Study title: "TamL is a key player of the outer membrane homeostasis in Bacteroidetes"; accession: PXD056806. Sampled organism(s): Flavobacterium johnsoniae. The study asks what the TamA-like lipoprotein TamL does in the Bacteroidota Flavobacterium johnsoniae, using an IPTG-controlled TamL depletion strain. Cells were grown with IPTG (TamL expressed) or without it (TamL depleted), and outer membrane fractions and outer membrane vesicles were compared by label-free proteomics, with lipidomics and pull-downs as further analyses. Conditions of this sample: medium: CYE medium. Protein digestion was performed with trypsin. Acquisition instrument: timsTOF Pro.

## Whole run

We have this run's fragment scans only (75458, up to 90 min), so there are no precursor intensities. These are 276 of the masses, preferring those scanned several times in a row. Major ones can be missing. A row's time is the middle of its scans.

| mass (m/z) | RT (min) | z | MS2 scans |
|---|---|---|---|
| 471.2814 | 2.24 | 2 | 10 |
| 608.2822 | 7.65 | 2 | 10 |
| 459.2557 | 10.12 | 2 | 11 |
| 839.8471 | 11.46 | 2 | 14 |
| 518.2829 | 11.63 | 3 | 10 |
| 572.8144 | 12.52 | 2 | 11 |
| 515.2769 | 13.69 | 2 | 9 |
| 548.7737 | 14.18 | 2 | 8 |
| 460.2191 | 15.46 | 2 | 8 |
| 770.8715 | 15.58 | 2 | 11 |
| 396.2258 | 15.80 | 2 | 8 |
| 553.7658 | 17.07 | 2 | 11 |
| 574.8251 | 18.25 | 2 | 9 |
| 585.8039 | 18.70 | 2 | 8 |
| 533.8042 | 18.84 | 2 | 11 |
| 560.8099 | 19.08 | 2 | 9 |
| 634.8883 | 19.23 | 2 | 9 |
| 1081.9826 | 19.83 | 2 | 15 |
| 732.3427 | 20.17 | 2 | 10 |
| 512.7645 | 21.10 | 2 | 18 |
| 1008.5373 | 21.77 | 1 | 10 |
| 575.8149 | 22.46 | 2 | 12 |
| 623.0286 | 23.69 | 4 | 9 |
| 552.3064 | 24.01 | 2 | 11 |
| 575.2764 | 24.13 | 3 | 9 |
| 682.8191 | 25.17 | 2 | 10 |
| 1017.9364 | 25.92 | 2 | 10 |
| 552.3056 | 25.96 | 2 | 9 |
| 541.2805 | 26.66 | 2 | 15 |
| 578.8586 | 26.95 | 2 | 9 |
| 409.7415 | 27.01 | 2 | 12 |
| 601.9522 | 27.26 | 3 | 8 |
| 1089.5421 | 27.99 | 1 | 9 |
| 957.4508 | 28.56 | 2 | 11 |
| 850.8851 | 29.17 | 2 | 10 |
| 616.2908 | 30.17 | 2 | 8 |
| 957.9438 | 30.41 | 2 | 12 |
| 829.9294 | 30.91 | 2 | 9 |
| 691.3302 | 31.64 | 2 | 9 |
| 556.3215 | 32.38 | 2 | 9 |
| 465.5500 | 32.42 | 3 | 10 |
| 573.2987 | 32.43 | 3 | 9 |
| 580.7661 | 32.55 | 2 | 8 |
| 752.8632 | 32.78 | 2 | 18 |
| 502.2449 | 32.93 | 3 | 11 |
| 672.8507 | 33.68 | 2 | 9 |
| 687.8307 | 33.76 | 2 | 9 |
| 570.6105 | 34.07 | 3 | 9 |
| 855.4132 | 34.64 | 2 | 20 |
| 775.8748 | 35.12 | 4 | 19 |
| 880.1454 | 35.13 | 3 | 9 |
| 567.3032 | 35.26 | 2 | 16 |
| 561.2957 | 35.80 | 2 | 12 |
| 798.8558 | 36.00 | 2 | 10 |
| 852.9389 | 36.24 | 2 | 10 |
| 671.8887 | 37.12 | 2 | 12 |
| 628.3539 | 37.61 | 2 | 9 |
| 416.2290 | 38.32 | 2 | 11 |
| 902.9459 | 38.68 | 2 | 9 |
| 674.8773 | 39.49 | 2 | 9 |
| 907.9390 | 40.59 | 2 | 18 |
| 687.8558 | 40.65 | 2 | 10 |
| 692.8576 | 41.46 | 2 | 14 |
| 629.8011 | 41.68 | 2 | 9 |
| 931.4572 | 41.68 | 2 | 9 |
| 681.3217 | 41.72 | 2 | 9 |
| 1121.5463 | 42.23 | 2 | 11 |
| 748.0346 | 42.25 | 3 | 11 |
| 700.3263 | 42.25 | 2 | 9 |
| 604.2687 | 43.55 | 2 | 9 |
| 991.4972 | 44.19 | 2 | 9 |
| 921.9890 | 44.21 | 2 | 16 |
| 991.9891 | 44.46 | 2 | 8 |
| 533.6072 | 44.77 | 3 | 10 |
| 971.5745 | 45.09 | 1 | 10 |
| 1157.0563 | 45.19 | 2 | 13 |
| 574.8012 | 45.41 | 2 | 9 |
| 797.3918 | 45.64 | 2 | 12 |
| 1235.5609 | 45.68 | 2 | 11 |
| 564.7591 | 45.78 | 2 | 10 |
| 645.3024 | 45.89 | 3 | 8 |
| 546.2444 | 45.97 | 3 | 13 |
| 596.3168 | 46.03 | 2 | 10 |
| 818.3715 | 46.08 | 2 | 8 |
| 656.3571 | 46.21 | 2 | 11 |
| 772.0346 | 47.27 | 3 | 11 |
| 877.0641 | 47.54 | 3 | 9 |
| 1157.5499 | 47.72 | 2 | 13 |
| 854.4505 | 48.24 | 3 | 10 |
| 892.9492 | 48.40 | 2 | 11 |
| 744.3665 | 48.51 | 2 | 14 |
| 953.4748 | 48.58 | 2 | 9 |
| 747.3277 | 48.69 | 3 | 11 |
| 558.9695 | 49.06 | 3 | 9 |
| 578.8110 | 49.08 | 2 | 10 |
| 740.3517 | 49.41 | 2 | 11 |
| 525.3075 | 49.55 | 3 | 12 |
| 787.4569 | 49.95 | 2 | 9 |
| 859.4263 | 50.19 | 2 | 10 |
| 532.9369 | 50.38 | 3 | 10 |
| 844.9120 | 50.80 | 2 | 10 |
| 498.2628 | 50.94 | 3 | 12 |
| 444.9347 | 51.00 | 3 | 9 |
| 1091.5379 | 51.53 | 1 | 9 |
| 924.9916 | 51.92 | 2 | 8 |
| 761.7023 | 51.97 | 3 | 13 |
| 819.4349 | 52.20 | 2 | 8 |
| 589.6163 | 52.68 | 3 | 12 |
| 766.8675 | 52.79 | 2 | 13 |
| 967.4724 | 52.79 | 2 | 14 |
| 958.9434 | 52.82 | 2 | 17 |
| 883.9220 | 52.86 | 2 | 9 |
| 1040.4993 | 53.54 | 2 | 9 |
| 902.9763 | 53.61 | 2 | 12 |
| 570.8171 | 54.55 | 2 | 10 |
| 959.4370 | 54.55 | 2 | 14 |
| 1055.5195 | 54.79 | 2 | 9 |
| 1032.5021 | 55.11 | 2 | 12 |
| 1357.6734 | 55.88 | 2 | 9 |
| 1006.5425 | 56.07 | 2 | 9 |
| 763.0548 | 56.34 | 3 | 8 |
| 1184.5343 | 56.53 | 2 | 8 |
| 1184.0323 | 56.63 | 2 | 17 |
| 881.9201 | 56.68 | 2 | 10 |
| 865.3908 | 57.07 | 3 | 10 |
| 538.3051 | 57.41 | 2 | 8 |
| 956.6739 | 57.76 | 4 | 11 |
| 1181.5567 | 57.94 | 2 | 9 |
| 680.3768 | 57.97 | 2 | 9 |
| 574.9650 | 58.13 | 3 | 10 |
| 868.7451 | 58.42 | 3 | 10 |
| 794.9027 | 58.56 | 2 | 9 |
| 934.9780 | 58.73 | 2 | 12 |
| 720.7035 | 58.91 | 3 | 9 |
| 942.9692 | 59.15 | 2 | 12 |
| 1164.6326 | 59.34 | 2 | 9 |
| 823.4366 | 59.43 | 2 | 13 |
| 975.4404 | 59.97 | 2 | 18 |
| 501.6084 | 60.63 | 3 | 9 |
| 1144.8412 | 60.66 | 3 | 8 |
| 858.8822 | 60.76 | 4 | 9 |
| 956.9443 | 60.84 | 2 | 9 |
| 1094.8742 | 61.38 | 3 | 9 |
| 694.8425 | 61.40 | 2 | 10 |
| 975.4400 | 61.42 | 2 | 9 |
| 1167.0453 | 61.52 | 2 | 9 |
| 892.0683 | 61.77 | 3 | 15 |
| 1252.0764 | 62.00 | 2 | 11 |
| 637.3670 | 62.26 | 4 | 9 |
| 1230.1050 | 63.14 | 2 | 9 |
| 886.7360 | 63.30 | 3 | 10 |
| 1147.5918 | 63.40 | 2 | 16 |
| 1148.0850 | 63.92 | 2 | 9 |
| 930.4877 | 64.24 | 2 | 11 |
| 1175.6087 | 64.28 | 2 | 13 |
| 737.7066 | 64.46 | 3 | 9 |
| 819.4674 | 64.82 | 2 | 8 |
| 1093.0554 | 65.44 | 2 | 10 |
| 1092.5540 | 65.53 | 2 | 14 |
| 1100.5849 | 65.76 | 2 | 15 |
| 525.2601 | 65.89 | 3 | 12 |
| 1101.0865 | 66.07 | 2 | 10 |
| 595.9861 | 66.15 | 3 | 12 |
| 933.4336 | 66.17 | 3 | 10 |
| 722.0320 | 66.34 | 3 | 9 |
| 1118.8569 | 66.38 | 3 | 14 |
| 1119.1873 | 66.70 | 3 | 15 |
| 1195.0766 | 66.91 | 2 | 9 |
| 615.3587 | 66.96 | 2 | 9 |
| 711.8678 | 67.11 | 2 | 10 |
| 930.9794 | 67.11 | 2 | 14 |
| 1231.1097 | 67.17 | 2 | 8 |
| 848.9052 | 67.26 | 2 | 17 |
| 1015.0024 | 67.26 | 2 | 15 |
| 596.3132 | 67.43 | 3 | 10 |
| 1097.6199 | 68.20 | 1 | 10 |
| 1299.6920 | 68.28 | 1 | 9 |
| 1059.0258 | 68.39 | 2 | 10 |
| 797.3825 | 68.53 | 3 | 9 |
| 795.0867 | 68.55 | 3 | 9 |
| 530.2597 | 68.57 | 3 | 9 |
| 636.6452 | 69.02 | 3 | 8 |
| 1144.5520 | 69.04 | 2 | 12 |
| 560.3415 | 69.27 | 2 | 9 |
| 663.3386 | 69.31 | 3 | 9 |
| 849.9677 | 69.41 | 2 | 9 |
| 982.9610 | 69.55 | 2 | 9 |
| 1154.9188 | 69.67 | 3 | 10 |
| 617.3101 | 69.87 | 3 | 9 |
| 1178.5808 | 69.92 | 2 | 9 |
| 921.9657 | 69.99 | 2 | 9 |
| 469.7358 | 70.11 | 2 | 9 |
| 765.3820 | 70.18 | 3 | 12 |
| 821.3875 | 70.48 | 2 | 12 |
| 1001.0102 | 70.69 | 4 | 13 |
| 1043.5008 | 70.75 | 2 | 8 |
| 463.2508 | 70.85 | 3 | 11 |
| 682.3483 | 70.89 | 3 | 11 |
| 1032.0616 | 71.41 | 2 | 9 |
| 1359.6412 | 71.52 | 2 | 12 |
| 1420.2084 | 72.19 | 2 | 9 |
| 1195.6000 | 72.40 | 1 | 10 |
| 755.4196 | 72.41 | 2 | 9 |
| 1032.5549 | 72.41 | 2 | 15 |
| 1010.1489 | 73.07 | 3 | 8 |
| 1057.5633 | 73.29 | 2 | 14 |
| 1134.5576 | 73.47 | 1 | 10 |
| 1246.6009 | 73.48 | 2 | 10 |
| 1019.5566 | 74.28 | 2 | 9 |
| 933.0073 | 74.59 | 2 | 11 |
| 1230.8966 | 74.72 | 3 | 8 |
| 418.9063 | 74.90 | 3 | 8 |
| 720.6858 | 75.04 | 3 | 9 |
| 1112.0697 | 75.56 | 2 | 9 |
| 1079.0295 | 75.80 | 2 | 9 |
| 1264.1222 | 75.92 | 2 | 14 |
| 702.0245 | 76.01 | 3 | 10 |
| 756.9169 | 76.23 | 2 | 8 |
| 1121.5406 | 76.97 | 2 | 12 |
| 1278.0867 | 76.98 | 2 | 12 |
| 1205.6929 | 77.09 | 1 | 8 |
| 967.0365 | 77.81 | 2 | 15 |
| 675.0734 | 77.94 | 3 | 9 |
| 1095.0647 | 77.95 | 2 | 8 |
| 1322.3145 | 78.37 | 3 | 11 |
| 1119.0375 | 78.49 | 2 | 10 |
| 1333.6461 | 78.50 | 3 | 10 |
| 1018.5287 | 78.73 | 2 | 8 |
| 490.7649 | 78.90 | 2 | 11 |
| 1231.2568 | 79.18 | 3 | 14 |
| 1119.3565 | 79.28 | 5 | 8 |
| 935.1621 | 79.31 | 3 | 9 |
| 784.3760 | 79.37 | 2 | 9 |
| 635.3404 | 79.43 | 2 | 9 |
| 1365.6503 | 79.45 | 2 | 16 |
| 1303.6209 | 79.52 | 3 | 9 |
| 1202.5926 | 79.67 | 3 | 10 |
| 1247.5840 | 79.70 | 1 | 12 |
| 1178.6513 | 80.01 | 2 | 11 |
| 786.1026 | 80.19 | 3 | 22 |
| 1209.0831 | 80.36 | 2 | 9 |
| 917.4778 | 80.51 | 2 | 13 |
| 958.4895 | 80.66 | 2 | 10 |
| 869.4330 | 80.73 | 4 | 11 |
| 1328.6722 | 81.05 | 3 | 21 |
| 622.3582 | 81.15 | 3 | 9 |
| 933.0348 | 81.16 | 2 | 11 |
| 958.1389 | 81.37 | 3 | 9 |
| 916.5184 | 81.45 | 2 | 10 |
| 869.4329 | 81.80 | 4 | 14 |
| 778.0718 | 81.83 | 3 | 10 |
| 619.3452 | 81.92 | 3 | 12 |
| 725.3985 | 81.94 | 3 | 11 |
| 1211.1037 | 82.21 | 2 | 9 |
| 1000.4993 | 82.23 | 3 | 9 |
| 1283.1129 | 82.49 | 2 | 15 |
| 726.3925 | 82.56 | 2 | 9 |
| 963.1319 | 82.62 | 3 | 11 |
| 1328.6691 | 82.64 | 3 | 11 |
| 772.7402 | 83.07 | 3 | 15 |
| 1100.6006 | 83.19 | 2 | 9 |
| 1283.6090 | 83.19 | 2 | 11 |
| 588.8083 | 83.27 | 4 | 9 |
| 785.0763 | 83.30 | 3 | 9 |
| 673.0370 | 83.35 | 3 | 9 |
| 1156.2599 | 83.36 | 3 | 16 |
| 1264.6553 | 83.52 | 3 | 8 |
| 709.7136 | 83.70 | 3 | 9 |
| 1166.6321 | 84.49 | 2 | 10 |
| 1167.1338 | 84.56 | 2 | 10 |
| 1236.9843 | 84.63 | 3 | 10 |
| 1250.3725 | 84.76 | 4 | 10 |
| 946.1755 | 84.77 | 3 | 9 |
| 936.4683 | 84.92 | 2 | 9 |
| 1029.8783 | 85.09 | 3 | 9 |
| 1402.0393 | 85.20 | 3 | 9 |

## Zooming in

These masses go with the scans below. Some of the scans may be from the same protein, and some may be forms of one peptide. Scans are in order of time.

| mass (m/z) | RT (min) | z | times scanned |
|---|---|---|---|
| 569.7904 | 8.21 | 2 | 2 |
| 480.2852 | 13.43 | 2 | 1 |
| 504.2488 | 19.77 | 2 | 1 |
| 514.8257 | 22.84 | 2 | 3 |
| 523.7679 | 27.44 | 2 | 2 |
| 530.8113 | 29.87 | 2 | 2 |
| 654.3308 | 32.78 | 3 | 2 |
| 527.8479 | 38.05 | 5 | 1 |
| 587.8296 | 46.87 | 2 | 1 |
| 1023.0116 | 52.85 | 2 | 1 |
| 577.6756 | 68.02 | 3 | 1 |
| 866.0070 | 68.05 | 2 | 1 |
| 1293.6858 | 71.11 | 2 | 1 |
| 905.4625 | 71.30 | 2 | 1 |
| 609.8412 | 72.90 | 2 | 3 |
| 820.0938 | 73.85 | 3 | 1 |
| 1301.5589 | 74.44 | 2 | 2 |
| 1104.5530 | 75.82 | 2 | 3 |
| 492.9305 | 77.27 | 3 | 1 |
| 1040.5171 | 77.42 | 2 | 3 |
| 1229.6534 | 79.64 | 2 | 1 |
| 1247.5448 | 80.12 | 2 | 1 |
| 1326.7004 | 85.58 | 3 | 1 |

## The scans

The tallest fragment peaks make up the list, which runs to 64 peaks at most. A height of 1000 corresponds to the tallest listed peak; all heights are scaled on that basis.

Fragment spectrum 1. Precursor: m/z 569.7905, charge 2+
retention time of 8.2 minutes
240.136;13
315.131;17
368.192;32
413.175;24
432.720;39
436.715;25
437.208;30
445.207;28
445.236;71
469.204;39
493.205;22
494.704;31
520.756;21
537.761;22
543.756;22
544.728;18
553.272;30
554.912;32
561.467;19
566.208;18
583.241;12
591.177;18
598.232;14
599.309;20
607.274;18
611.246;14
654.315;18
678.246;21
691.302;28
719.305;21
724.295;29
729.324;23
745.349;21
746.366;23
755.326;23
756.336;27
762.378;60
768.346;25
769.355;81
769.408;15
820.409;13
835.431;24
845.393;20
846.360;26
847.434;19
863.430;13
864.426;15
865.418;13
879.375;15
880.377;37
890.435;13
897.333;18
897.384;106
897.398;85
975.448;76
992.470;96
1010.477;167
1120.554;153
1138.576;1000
Top candidate: KLENNYTEK
Chance of being right: 0.99
From: Alpha-2-macroglobulin domain protein (Fjoh_1529, A5FJR3)
Ion assignments: [(493.205, "internal-NNYT"), (599.309, "b5"), (654.315, "y5"), (745.349, "b6-17"), (762.378, "b6"), (768.346, "y6"), (835.431, "a7"), (863.430, "b7"), (879.375, "y7-18"), (880.377, "y7-17"), (897.398, "y7"), (975.448, "b8-17"), (992.470, "b8"), (1010.477, "y8"), (1138.576, "parent")]

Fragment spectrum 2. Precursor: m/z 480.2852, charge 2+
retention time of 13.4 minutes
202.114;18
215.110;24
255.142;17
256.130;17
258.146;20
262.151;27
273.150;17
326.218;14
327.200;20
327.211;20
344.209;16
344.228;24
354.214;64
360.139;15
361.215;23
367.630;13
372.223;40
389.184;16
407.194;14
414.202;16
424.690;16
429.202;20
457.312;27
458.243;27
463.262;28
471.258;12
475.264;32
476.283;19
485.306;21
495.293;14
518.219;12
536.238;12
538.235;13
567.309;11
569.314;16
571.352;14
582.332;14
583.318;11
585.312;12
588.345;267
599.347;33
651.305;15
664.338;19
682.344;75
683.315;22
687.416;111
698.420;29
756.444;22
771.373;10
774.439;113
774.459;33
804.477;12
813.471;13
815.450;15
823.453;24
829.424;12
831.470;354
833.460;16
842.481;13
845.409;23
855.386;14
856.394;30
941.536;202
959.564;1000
Top candidate: KGSVINVSR
Chance of being right: 0.99
From: Alpha-2-macroglobulin domain protein (Fjoh_1529, A5FJR3)
Ion assignments: [(255.142, "b3-18"), (256.130, "b3-17"), (262.151, "y2"), (327.200, "internal-VIN"), (344.209, "y6^2"), (344.228, "a4"), (354.214, "b4-18"), (361.215, "y3"), (372.223, "b4"), (457.312, "a5"), (458.243, "y4-17"), (475.264, "y4"), (485.306, "b5"), (571.352, "a6"), (582.332, "b6-17"), (588.345, "y5"), (599.347, "b6"), (687.416, "y6"), (698.420, "b7"), (756.444, "y7-18"), (774.439, "y7"), (813.471, "y8-18"), (831.470, "y8"), (959.564, "parent")]

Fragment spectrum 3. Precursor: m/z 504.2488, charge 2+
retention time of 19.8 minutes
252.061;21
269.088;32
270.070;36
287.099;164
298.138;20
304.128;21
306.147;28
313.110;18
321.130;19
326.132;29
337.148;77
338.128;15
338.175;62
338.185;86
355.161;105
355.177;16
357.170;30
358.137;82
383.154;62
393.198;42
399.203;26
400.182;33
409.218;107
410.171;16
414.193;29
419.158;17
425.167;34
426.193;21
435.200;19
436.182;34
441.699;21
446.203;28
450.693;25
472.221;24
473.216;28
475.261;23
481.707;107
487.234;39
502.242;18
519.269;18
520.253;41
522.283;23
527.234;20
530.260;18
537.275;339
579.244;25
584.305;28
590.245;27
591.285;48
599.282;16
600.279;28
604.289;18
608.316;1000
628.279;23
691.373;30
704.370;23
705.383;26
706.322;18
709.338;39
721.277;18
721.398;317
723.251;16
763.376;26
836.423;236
Top candidate: GNDLAQAYR
Chance of being right: 0.99
From: Alpha-2-macroglobulin domain protein (Fjoh_1529, A5FJR3)
Ion assignments: [(269.088, "b3-18"), (270.070, "b3-17"), (287.099, "b3"), (338.185, "y2"), (383.154, "b4-17"), (400.182, "b4"), (409.218, "y3"), (519.269, "y4-18"), (520.253, "y4-17"), (537.275, "y4"), (591.285, "y5-17"), (599.282, "b6"), (608.316, "y5"), (704.370, "y6-17"), (721.398, "y6"), (836.423, "y7")]

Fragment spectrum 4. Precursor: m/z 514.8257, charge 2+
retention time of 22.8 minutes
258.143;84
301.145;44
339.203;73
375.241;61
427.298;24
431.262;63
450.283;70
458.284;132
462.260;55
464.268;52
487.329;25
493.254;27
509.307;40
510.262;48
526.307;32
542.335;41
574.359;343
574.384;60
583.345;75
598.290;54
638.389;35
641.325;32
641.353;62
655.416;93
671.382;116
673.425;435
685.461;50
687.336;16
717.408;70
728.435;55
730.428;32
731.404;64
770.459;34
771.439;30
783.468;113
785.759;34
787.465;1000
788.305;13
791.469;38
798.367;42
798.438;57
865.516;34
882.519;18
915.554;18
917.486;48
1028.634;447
Top candidate: IKNVSIQVK
Chance of being right: 0.99
From: Alpha-2-macroglobulin domain protein (Fjoh_1529, A5FJR3)
Ion assignments: [(339.203, "b3-17"), (458.284, "y8^2"), (487.329, "y4"), (542.335, "b5"), (574.359, "y5"), (638.389, "b6-17"), (655.416, "b6"), (673.425, "y6"), (783.468, "b7"), (787.465, "y7"), (865.516, "b8-17"), (915.554, "y8")]

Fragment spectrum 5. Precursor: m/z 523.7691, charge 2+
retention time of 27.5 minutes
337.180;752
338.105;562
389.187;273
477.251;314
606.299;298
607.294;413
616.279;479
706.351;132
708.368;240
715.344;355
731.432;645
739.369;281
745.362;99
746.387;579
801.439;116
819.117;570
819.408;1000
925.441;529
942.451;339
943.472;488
Top candidate: NLNVEMQAK
Chance of being right: 0.90
From: Alpha-2-macroglobulin domain protein (Fjoh_1529, A5FJR3)
Ion assignments: [(477.251, "y4"), (606.299, "y5"), (819.408, "y7")]

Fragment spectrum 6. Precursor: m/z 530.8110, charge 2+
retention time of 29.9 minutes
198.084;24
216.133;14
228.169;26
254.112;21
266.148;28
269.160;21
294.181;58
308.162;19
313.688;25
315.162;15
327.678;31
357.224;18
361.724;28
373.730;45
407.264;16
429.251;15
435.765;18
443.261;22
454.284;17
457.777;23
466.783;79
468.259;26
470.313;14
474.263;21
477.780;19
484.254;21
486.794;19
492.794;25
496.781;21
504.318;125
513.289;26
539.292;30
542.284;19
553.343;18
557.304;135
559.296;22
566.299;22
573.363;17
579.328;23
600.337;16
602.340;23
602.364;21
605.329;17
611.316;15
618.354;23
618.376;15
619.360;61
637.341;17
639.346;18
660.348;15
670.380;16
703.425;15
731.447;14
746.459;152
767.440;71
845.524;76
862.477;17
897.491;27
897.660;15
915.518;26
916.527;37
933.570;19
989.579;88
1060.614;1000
Top candidate: AGSVKNPLFK
Chance of being right: 0.99
From: Large ribosomal subunit protein uL4 (rplD, A5FMY0)
Ion assignments: [(198.084, "b3-18"), (294.181, "y2"), (315.162, "b4"), (327.678, "b7^2"), (373.730, "y6^2"), (407.264, "y3"), (443.261, "b5"), (457.777, "y8-18^2"), (466.783, "y8^2"), (504.318, "y4"), (539.292, "b6-18"), (557.304, "b6"), (618.354, "y5"), (746.459, "y6"), (767.440, "b8"), (845.524, "y7"), (897.491, "b9-17"), (915.518, "y8-17"), (989.579, "y9"), (1060.614, "parent")]

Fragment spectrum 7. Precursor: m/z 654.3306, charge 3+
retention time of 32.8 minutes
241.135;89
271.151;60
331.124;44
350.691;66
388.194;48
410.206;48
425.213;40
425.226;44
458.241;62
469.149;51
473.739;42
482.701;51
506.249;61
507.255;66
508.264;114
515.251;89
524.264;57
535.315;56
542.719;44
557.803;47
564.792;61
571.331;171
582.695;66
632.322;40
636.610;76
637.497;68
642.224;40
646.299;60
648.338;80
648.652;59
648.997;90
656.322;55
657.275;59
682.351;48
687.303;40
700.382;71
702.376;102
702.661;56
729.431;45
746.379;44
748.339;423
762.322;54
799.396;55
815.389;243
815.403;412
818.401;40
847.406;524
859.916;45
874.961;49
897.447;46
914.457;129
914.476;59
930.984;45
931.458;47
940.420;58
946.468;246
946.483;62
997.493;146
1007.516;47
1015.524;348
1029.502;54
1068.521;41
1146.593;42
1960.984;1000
Top candidate: TNNRFDVVTVDENGRPK
Chance of being right: 0.90
From: Alpha-2-macroglobulin domain protein (Fjoh_1529, A5FJR3)
Ion assignments: [(271.151, "internal-NR"), (350.691, "y6^2"), (425.226, "internal-NGRP"), (473.739, "b8^2"), (508.264, "y9^2"), (515.251, "b9-18^2"), (524.264, "b9^2"), (557.803, "y10^2"), (564.792, "b10-18^2"), (571.331, "y5"), (648.338, "parent-18^3"), (648.652, "parent-17^3"), (656.322, "y12-17^2"), (700.382, "y6"), (748.339, "b6"), (815.403, "y7"), (847.406, "b7"), (897.447, "y8-17"), (914.476, "y8"), (946.468, "b8"), (997.493, "y9-18"), (1015.524, "y9"), (1029.502, "b9-18"), (1146.593, "b10"), (1960.984, "parent")]

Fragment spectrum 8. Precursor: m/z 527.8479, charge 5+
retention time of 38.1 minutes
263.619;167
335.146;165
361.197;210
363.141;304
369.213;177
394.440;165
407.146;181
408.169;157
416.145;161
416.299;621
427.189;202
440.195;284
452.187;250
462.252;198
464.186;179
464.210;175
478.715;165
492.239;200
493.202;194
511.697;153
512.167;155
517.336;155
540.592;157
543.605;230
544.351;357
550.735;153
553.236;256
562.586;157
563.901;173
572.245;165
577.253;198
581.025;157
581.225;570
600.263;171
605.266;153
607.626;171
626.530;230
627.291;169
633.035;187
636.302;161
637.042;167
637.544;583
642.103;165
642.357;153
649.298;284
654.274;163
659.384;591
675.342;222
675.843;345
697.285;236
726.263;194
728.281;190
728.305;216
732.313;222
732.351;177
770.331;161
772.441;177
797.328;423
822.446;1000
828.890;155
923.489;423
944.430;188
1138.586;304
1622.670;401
Top candidate: no peptide assigned
Part of the spectrum fits: AENHEFSFEGHPNNTTYDQLKR, charge 5, m/z 527.64; its peaks: y3 416.299, b4 452.187, y5 659.384, b6 728.305, y6 822.446, y7 923.489, y9 1138.586

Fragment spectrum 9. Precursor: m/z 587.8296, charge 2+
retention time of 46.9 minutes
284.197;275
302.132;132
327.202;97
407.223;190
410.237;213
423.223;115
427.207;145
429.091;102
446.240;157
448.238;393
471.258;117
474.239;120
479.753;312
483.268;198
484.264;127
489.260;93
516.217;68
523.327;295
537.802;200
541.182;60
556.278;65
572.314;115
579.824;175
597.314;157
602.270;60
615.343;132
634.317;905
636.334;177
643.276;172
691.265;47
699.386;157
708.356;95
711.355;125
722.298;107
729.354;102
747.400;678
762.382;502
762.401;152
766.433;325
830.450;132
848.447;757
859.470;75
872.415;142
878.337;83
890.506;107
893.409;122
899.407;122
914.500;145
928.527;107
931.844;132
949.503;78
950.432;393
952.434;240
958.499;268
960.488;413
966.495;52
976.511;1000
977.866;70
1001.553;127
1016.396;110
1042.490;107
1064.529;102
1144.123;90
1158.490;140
Top candidate: VVQTIWAETK
Chance of being right: 0.50
Competing matches: VVQTLWAETK (0.50)
The I/L forms fit the peaks equally well.
From: Alpha-2-macroglobulin domain protein (Fjoh_1529, A5FJR3)
Ion assignments (first sequence): [(302.132, "internal-AET"), (327.202, "b3"), (410.237, "b4-18"), (448.238, "y4"), (479.753, "y8-18^2"), (523.327, "b5-18"), (634.317, "y5"), (747.400, "y6"), (848.447, "y7"), (958.499, "y8-18"), (976.511, "y8")]

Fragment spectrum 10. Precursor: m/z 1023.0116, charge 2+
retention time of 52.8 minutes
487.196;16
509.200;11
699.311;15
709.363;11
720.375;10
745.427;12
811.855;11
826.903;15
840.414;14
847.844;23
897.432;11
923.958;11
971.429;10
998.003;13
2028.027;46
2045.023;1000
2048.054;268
Top candidate: TVKQDFTINTGDIQSYSK
Chance of being right: 0.60
From: Alpha-2-macroglobulin domain protein (Fjoh_1529, A5FJR3), if the peptide is right
Ion assignments: [(840.414, "y7"), (897.432, "y8"), (2045.023, "parent")]

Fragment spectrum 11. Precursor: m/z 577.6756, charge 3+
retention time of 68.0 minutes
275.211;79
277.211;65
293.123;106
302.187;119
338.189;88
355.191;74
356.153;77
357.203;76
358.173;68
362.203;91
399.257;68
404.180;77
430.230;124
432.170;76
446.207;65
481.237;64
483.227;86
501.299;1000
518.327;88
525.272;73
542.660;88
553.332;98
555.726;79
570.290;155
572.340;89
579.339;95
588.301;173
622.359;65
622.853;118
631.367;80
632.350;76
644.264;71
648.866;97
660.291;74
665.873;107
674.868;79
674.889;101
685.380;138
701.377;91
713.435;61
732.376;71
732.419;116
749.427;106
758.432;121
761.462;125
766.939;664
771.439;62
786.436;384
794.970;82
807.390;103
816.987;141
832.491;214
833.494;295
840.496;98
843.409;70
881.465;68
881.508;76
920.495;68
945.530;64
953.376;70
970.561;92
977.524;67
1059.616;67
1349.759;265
Top candidate: VVALSTNTIAFIPEKK
Chance of being right: 0.50
Competing matches: VVALSTNTLAFIPEKK (0.50)
The I/L forms fit the peaks equally well.
From: Alpha-2-macroglobulin domain protein (Fjoh_1529, A5FJR3)
Ion assignments (first sequence): [(275.211, "y2"), (404.180, "internal-STNT"), (430.230, "internal-TNTI"), (501.299, "y4"), (553.332, "b6-18"), (622.359, "y11-18^2"), (622.853, "y11-17^2"), (631.367, "y11^2"), (665.873, "y12-18^2"), (674.868, "y12^2"), (685.380, "b7"), (758.432, "y14-17^2"), (761.462, "y6"), (766.939, "y14^2"), (786.436, "b8"), (832.491, "y7"), (881.508, "b9-18"), (970.561, "b10")]

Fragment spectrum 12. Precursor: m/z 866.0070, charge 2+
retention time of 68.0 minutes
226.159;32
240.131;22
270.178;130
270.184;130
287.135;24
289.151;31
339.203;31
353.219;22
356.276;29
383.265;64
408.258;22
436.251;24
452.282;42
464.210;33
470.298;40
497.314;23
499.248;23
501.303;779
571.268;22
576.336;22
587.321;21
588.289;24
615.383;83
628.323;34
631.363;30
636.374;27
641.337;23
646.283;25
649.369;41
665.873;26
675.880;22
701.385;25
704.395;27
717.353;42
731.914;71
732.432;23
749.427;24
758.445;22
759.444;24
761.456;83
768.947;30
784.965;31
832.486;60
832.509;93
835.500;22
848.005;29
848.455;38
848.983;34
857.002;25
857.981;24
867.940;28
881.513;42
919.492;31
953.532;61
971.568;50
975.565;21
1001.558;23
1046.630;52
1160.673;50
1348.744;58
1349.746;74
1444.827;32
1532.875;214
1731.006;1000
Top candidate: VVALSTNTIAFIPEKK
Chance of being right: 0.50
Competing matches: VVALSTNTLAFIPEKK (0.50)
The I/L forms fit the peaks equally well.
From: Alpha-2-macroglobulin domain protein (Fjoh_1529, A5FJR3)
Ion assignments (first sequence): [(270.184, "b3"), (383.265, "b4"), (452.282, "b5-18"), (470.298, "b5"), (501.303, "y4"), (631.363, "y11^2"), (665.873, "y12-18^2"), (761.456, "y6"), (832.486, "y7"), (857.002, "parent-18^2"), (881.513, "b9-18"), (953.532, "b10-17"), (1046.630, "y9"), (1160.673, "y10"), (1348.744, "y12"), (1349.746, "y12 isotope"), (1444.827, "y13-17"), (1532.875, "y14"), (1731.006, "parent")]

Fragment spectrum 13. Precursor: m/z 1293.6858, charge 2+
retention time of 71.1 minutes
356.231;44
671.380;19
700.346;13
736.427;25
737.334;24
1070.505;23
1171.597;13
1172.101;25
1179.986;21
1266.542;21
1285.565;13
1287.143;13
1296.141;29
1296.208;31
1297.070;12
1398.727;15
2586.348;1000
Top candidate: KVQLSDSVFAIEPNNHAVYLDVK
Chance of being right: 0.60
From: Large ribosomal subunit protein uL4 (rplD, A5FMY0), if the peptide is right
Ion assignments: [(356.231, "b3"), (671.380, "b6"), (736.427, "y6"), (1171.597, "y21-17^2"), (1172.101, "y21-17^2 isotope"), (1398.727, "y12"), (2586.348, "parent")]

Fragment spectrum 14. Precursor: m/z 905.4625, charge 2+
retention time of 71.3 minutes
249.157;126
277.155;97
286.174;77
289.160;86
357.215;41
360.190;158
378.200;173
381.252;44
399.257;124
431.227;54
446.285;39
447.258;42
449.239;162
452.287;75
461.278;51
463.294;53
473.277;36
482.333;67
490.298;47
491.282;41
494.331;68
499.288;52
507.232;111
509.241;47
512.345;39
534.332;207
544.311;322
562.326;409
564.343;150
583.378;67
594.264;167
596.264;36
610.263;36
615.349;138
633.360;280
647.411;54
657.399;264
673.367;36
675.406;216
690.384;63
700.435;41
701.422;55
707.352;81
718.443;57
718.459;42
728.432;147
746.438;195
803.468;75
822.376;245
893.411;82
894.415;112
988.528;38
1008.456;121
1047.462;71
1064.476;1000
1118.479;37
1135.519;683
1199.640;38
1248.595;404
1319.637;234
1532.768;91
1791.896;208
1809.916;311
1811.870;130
Top candidate: LYTLALAGNADLSSMNR
Chance of being right: 0.75
Competing matches: LYTLALAGNADLSAM(ox)NR (0.25)
The fragments do not clearly separate these candidates.
From: Alpha-2-macroglobulin domain protein (Fjoh_1529, A5FJR3), if the peptide is right
Ion assignments (first sequence): [(249.157, "a2"), (277.155, "b2"), (286.174, "internal-TLA"), (289.160, "y2"), (360.190, "b3-18"), (378.200, "b3"), (399.257, "internal-TLAL"), (449.239, "internal-YTLA"), (463.294, "a4"), (473.277, "b4-18"), (491.282, "b4"), (507.232, "y4"), (544.311, "b5-18"), (562.326, "b5"), (594.264, "y5"), (647.411, "a6"), (657.399, "b6-18"), (675.406, "b6"), (707.352, "y6"), (718.443, "a7"), (728.432, "b7-18"), (746.438, "b7"), (803.468, "b8"), (822.376, "y7"), (893.411, "y8"), (988.528, "b10"), (1047.462, "y10-17"), (1064.476, "y10"), (1118.479, "y11-17"), (1135.519, "y11"), (1199.640, "b12-17"), (1248.595, "y12"), (1319.637, "y13"), (1809.916, "parent")]

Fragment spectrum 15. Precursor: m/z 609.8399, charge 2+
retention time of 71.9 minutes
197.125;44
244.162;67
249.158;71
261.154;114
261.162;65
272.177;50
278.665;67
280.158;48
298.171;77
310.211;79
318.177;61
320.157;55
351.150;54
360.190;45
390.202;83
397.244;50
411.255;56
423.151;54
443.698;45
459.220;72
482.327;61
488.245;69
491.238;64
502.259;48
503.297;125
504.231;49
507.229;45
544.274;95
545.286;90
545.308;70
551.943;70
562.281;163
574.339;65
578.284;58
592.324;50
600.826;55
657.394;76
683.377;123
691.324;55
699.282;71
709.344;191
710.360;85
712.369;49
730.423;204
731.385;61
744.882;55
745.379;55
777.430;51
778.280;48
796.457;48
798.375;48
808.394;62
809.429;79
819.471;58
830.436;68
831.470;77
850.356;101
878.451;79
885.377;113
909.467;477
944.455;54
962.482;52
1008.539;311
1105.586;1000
Top candidate: LPVTVFATENK
Chance of being right: 0.99
From: Alpha-2-macroglobulin domain protein (Fjoh_1529, A5FJR3)
Ion assignments: [(261.154, "y2"), (310.211, "b3"), (320.157, "internal-FAT"), (390.202, "y3"), (397.244, "internal-PVTV"), (411.255, "b4"), (491.238, "y4"), (544.274, "y5-18"), (562.281, "y5"), (600.826, "parent-18^2"), (657.394, "b6"), (709.344, "y6"), (909.467, "y8"), (1008.539, "y9"), (1105.586, "y10")]

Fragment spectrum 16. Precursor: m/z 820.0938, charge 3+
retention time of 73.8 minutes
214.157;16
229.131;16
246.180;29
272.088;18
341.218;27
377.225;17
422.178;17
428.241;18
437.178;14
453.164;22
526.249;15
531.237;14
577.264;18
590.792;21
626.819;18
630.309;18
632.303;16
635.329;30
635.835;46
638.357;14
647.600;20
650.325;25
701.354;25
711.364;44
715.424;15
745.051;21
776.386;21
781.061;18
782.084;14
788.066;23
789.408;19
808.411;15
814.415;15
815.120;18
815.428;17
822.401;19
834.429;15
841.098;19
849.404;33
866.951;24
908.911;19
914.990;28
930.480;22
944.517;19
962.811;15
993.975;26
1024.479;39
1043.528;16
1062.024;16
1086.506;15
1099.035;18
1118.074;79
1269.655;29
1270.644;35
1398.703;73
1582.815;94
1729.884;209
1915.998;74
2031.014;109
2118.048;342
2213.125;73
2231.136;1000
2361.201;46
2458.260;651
Top candidate: VQLSDSVFAIEPNNHAVYLDVK
Chance of being right: 0.99
From: Large ribosomal subunit protein uL4 (rplD, A5FMY0)
Ion assignments: [(246.180, "y2"), (341.218, "b3"), (526.249, "b5-17"), (626.819, "y11-17^2"), (630.309, "b6"), (635.329, "y11^2"), (635.835, "y11^2 isotope"), (711.364, "b7-18"), (814.415, "parent-17^3"), (914.990, "y16^2"), (944.517, "y8"), (1043.528, "b10-17"), (1269.655, "y11"), (1398.703, "y12"), (1582.815, "y14"), (1729.884, "y15"), (1915.998, "y17"), (2031.014, "y18"), (2118.048, "y19"), (2231.136, "y20"), (2458.260, "parent")]

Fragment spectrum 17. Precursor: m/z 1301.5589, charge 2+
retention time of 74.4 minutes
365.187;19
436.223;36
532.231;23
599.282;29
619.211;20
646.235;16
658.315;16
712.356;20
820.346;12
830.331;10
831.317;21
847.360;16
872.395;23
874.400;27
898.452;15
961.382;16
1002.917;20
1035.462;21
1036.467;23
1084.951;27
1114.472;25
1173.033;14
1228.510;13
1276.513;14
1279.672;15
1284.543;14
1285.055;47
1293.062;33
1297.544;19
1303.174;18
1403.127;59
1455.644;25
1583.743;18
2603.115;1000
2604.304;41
Top candidate: EMSANQWMSTQTTAYC(cam)LYAMSK
Chance of being right: 0.90
From: Alpha-2-macroglobulin domain protein (Fjoh_1529, A5FJR3)
Ion assignments: [(365.187, "y3"), (436.223, "y4"), (599.282, "y5"), (712.356, "y6"), (872.395, "y7"), (1035.462, "y8"), (1036.467, "y8 isotope"), (1228.510, "y21-17^2"), (1276.513, "b11-18"), (1293.062, "parent-17^2")]

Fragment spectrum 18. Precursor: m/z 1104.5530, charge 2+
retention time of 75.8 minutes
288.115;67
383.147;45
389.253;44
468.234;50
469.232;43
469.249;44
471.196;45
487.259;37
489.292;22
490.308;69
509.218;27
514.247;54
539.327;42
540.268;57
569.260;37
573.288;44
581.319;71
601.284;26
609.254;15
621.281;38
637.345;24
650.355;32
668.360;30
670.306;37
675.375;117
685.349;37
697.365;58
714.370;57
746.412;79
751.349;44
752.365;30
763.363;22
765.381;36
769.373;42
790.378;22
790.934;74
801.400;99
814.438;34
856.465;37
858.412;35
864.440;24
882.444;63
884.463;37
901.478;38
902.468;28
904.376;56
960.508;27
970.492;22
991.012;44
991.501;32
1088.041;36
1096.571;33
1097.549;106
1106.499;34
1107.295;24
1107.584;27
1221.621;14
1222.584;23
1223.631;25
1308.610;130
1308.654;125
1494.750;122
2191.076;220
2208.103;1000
Top candidate: LDDGLSLSVSNFDVAGETLQK
Chance of being right: 0.99
From: Alpha-2-macroglobulin domain protein (Fjoh_1529, A5FJR3)
Ion assignments: [(514.247, "b5"), (601.284, "b6"), (675.375, "y6"), (714.370, "b7"), (746.412, "y7"), (801.400, "b8"), (882.444, "b9-18"), (960.508, "y9"), (1107.584, "y10"), (1221.621, "y11"), (1308.654, "y12"), (1494.750, "y14")]

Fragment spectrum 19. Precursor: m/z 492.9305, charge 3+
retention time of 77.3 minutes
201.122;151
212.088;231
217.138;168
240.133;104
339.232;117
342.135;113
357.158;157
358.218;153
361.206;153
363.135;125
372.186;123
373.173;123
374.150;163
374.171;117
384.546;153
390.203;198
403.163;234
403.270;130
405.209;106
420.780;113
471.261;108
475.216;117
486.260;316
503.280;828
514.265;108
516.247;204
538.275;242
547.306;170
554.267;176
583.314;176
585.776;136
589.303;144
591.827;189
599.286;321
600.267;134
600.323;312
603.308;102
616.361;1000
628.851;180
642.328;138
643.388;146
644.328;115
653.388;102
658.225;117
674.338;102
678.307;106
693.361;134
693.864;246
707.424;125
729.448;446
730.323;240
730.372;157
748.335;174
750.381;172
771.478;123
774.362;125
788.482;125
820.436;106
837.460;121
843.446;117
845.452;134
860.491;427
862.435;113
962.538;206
Top candidate: AMALETMLLLDQK
Chance of being right: 0.98
From: Alpha-2-macroglobulin domain protein (Fjoh_1529, A5FJR3)
Ion assignments: [(372.186, "y3-18"), (373.173, "y3-17"), (486.260, "y4-17"), (503.280, "y4"), (516.247, "b5"), (599.286, "b6-18"), (616.361, "y5"), (628.851, "y11-18^2"), (729.448, "y6"), (730.323, "b7-18"), (748.335, "b7"), (860.491, "y7")]

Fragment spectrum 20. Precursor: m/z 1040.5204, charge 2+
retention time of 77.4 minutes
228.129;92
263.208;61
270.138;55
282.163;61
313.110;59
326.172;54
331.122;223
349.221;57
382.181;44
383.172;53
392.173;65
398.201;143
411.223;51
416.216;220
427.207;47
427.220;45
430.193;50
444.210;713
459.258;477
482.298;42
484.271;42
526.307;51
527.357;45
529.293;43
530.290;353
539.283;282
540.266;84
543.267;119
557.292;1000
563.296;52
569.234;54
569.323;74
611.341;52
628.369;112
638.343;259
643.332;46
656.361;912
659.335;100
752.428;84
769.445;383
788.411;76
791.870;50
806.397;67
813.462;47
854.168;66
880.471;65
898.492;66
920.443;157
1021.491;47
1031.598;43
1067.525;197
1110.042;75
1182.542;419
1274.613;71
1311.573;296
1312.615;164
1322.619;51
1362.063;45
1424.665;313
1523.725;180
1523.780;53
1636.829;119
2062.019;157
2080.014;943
Top candidate: ESNIIVLEDFNFEAPNTK
Chance of being right: 0.99
From: Large ribosomal subunit protein uL4 (rplD, A5FMY0)
Ion assignments: [(313.110, "b3-18"), (331.122, "b3"), (416.216, "a4"), (444.210, "b4"), (459.258, "y4"), (529.293, "a5"), (530.290, "y5"), (539.283, "b5-18"), (540.266, "b5-17"), (557.292, "b5"), (628.369, "a6"), (638.343, "b6-18"), (656.361, "b6"), (659.335, "y6"), (752.428, "b7-17"), (769.445, "b7"), (806.397, "y7"), (880.471, "b8-18"), (898.492, "b8"), (920.443, "y8"), (1067.525, "y9"), (1182.542, "y10"), (1274.613, "b11"), (1311.573, "y11"), (1424.665, "y12"), (1523.725, "y13"), (1636.829, "y14"), (2080.014, "parent")]

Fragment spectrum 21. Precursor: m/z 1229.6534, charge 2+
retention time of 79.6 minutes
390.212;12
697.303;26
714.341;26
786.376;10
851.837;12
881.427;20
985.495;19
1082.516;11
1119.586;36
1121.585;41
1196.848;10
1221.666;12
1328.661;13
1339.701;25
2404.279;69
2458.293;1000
Top candidate: GESVQNVALSQILPSGFEIVNTR
Chance of being right: 0.60
From: Alpha-2-macroglobulin domain protein (Fjoh_1529, A5FJR3), if the peptide is right
Ion assignments: [(390.212, "y3"), (697.303, "b7-17"), (714.341, "b7"), (881.427, "b9-17"), (985.495, "b10"), (1119.586, "y10"), (1339.701, "b13"), (2458.293, "parent")]

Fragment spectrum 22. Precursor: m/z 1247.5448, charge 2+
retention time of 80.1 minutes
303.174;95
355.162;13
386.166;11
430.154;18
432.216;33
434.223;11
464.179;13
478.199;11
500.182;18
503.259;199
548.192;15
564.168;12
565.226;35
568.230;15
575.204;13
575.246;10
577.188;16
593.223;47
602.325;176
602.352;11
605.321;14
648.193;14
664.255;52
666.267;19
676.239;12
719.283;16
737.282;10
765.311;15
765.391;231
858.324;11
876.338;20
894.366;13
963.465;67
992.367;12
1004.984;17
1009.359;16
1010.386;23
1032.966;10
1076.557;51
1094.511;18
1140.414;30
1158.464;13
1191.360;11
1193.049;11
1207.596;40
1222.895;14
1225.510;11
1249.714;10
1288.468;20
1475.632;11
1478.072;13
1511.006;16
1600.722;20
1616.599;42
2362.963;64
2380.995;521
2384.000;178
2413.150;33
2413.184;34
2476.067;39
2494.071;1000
Top candidate: unknown

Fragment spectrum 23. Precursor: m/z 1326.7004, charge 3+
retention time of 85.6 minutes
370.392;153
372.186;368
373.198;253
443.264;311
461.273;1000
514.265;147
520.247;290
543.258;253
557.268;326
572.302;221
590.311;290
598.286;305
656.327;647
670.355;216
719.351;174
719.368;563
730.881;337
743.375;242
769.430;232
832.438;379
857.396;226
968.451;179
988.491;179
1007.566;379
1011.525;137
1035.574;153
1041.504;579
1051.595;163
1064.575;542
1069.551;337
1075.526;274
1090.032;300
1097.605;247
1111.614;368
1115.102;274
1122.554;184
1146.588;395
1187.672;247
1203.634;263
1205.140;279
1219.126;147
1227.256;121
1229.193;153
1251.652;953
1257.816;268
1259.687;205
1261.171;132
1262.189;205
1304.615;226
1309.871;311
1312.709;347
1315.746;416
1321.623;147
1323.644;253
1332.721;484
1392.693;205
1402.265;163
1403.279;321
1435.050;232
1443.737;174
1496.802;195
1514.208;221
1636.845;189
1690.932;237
Top candidate: ASNVVTSSELSTYAILNTNNLVLLEGSLELIEENLSK
Chance of being right: 0.90
From: Large ribosomal subunit protein uL4 (rplD, A5FMY0)
Ion assignments: [(372.186, "b4"), (443.264, "y4-18"), (461.273, "y4"), (572.302, "b6"), (590.311, "y5"), (719.351, "y6"), (730.881, "y13^2"), (832.438, "y7"), (857.396, "b9-18"), (988.491, "b10"), (1075.526, "b11"), (1187.672, "y10"), (1321.623, "b13-18"), (1443.737, "y13-17"), (1636.845, "b16")]

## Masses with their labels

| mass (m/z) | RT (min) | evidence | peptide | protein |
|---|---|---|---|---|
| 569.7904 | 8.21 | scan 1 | KLENNYTEK | Alpha-2-macroglobulin domain protein (A5FJR3) |
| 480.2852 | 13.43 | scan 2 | KGSVINVSR | Alpha-2-macroglobulin domain protein (A5FJR3) |
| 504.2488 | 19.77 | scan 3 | GNDLAQAYR | Alpha-2-macroglobulin domain protein (A5FJR3) |
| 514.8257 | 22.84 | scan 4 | IKNVSIQVK | Alpha-2-macroglobulin domain protein (A5FJR3) |
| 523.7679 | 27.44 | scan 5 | NLNVEMQAK | Alpha-2-macroglobulin domain protein (A5FJR3) |
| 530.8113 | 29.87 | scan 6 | AGSVKNPLFK | rplD |
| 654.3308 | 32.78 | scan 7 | TNNRFDVVTVDENGRPK | Alpha-2-macroglobulin domain protein (A5FJR3) |
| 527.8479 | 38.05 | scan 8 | no label | - |
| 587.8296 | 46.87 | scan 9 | VVQTIWAETK (I or L uncertain) | Alpha-2-macroglobulin domain protein (A5FJR3) |
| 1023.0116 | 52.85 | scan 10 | TVKQDFTINTGDIQSYSK (uncertain) | Alpha-2-macroglobulin domain protein (A5FJR3), if the peptide is right |
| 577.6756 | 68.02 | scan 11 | VVALSTNTIAFIPEKK (I or L uncertain) | Alpha-2-macroglobulin domain protein (A5FJR3) |
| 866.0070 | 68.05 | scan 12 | VVALSTNTIAFIPEKK (I or L uncertain) | Alpha-2-macroglobulin domain protein (A5FJR3) |
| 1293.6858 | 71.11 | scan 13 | KVQLSDSVFAIEPNNHAVYLDVK (uncertain) | rplD, if the peptide is right |
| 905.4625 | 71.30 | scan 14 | LYTLALAGNADLSSMNR (uncertain) | Alpha-2-macroglobulin domain protein (A5FJR3), if the peptide is right |
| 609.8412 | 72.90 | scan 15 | LPVTVFATENK | Alpha-2-macroglobulin domain protein (A5FJR3) |
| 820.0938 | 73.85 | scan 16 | VQLSDSVFAIEPNNHAVYLDVK | rplD |
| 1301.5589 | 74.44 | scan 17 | EMSANQWMSTQTTAYC(cam)LYAMSK | Alpha-2-macroglobulin domain protein (A5FJR3) |
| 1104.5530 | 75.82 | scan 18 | LDDGLSLSVSNFDVAGETLQK | Alpha-2-macroglobulin domain protein (A5FJR3) |
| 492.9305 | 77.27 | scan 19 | AMALETMLLLDQK | Alpha-2-macroglobulin domain protein (A5FJR3) |
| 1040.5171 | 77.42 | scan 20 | ESNIIVLEDFNFEAPNTK | rplD |
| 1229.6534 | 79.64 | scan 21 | GESVQNVALSQILPSGFEIVNTR (uncertain) | Alpha-2-macroglobulin domain protein (A5FJR3), if the peptide is right |
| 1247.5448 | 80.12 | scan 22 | no label | - |
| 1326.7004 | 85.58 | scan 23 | ASNVVTSSELSTYAILNTNNLVLLEGSLELIEENLSK | rplD |

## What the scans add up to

- Scans 1, 2, 3, 4, 5, 7, 9, 11, 12, 15, 17, 18 and 19: 12 peptides of Alpha-2-macroglobulin domain protein (Fjoh_1529, A5FJR3). These scans cover residues 84-99, 376-384, 646-666, 802-810, 915-931, 1071-1080, 1312-1331, 1558-1566, 1640-1652, 1665-1686 and 1771-1779 of its 1895 residues. Scans 10, 14 and 21 may belong here too.
- Scans 6, 16, 20 and 23: 4 peptides of Large ribosomal subunit protein uL4 (rplD, A5FMY0). These scans cover residues 17-38, 75-84, 120-137 and 173-209 of its 209 residues. Scan 13 may belong here too.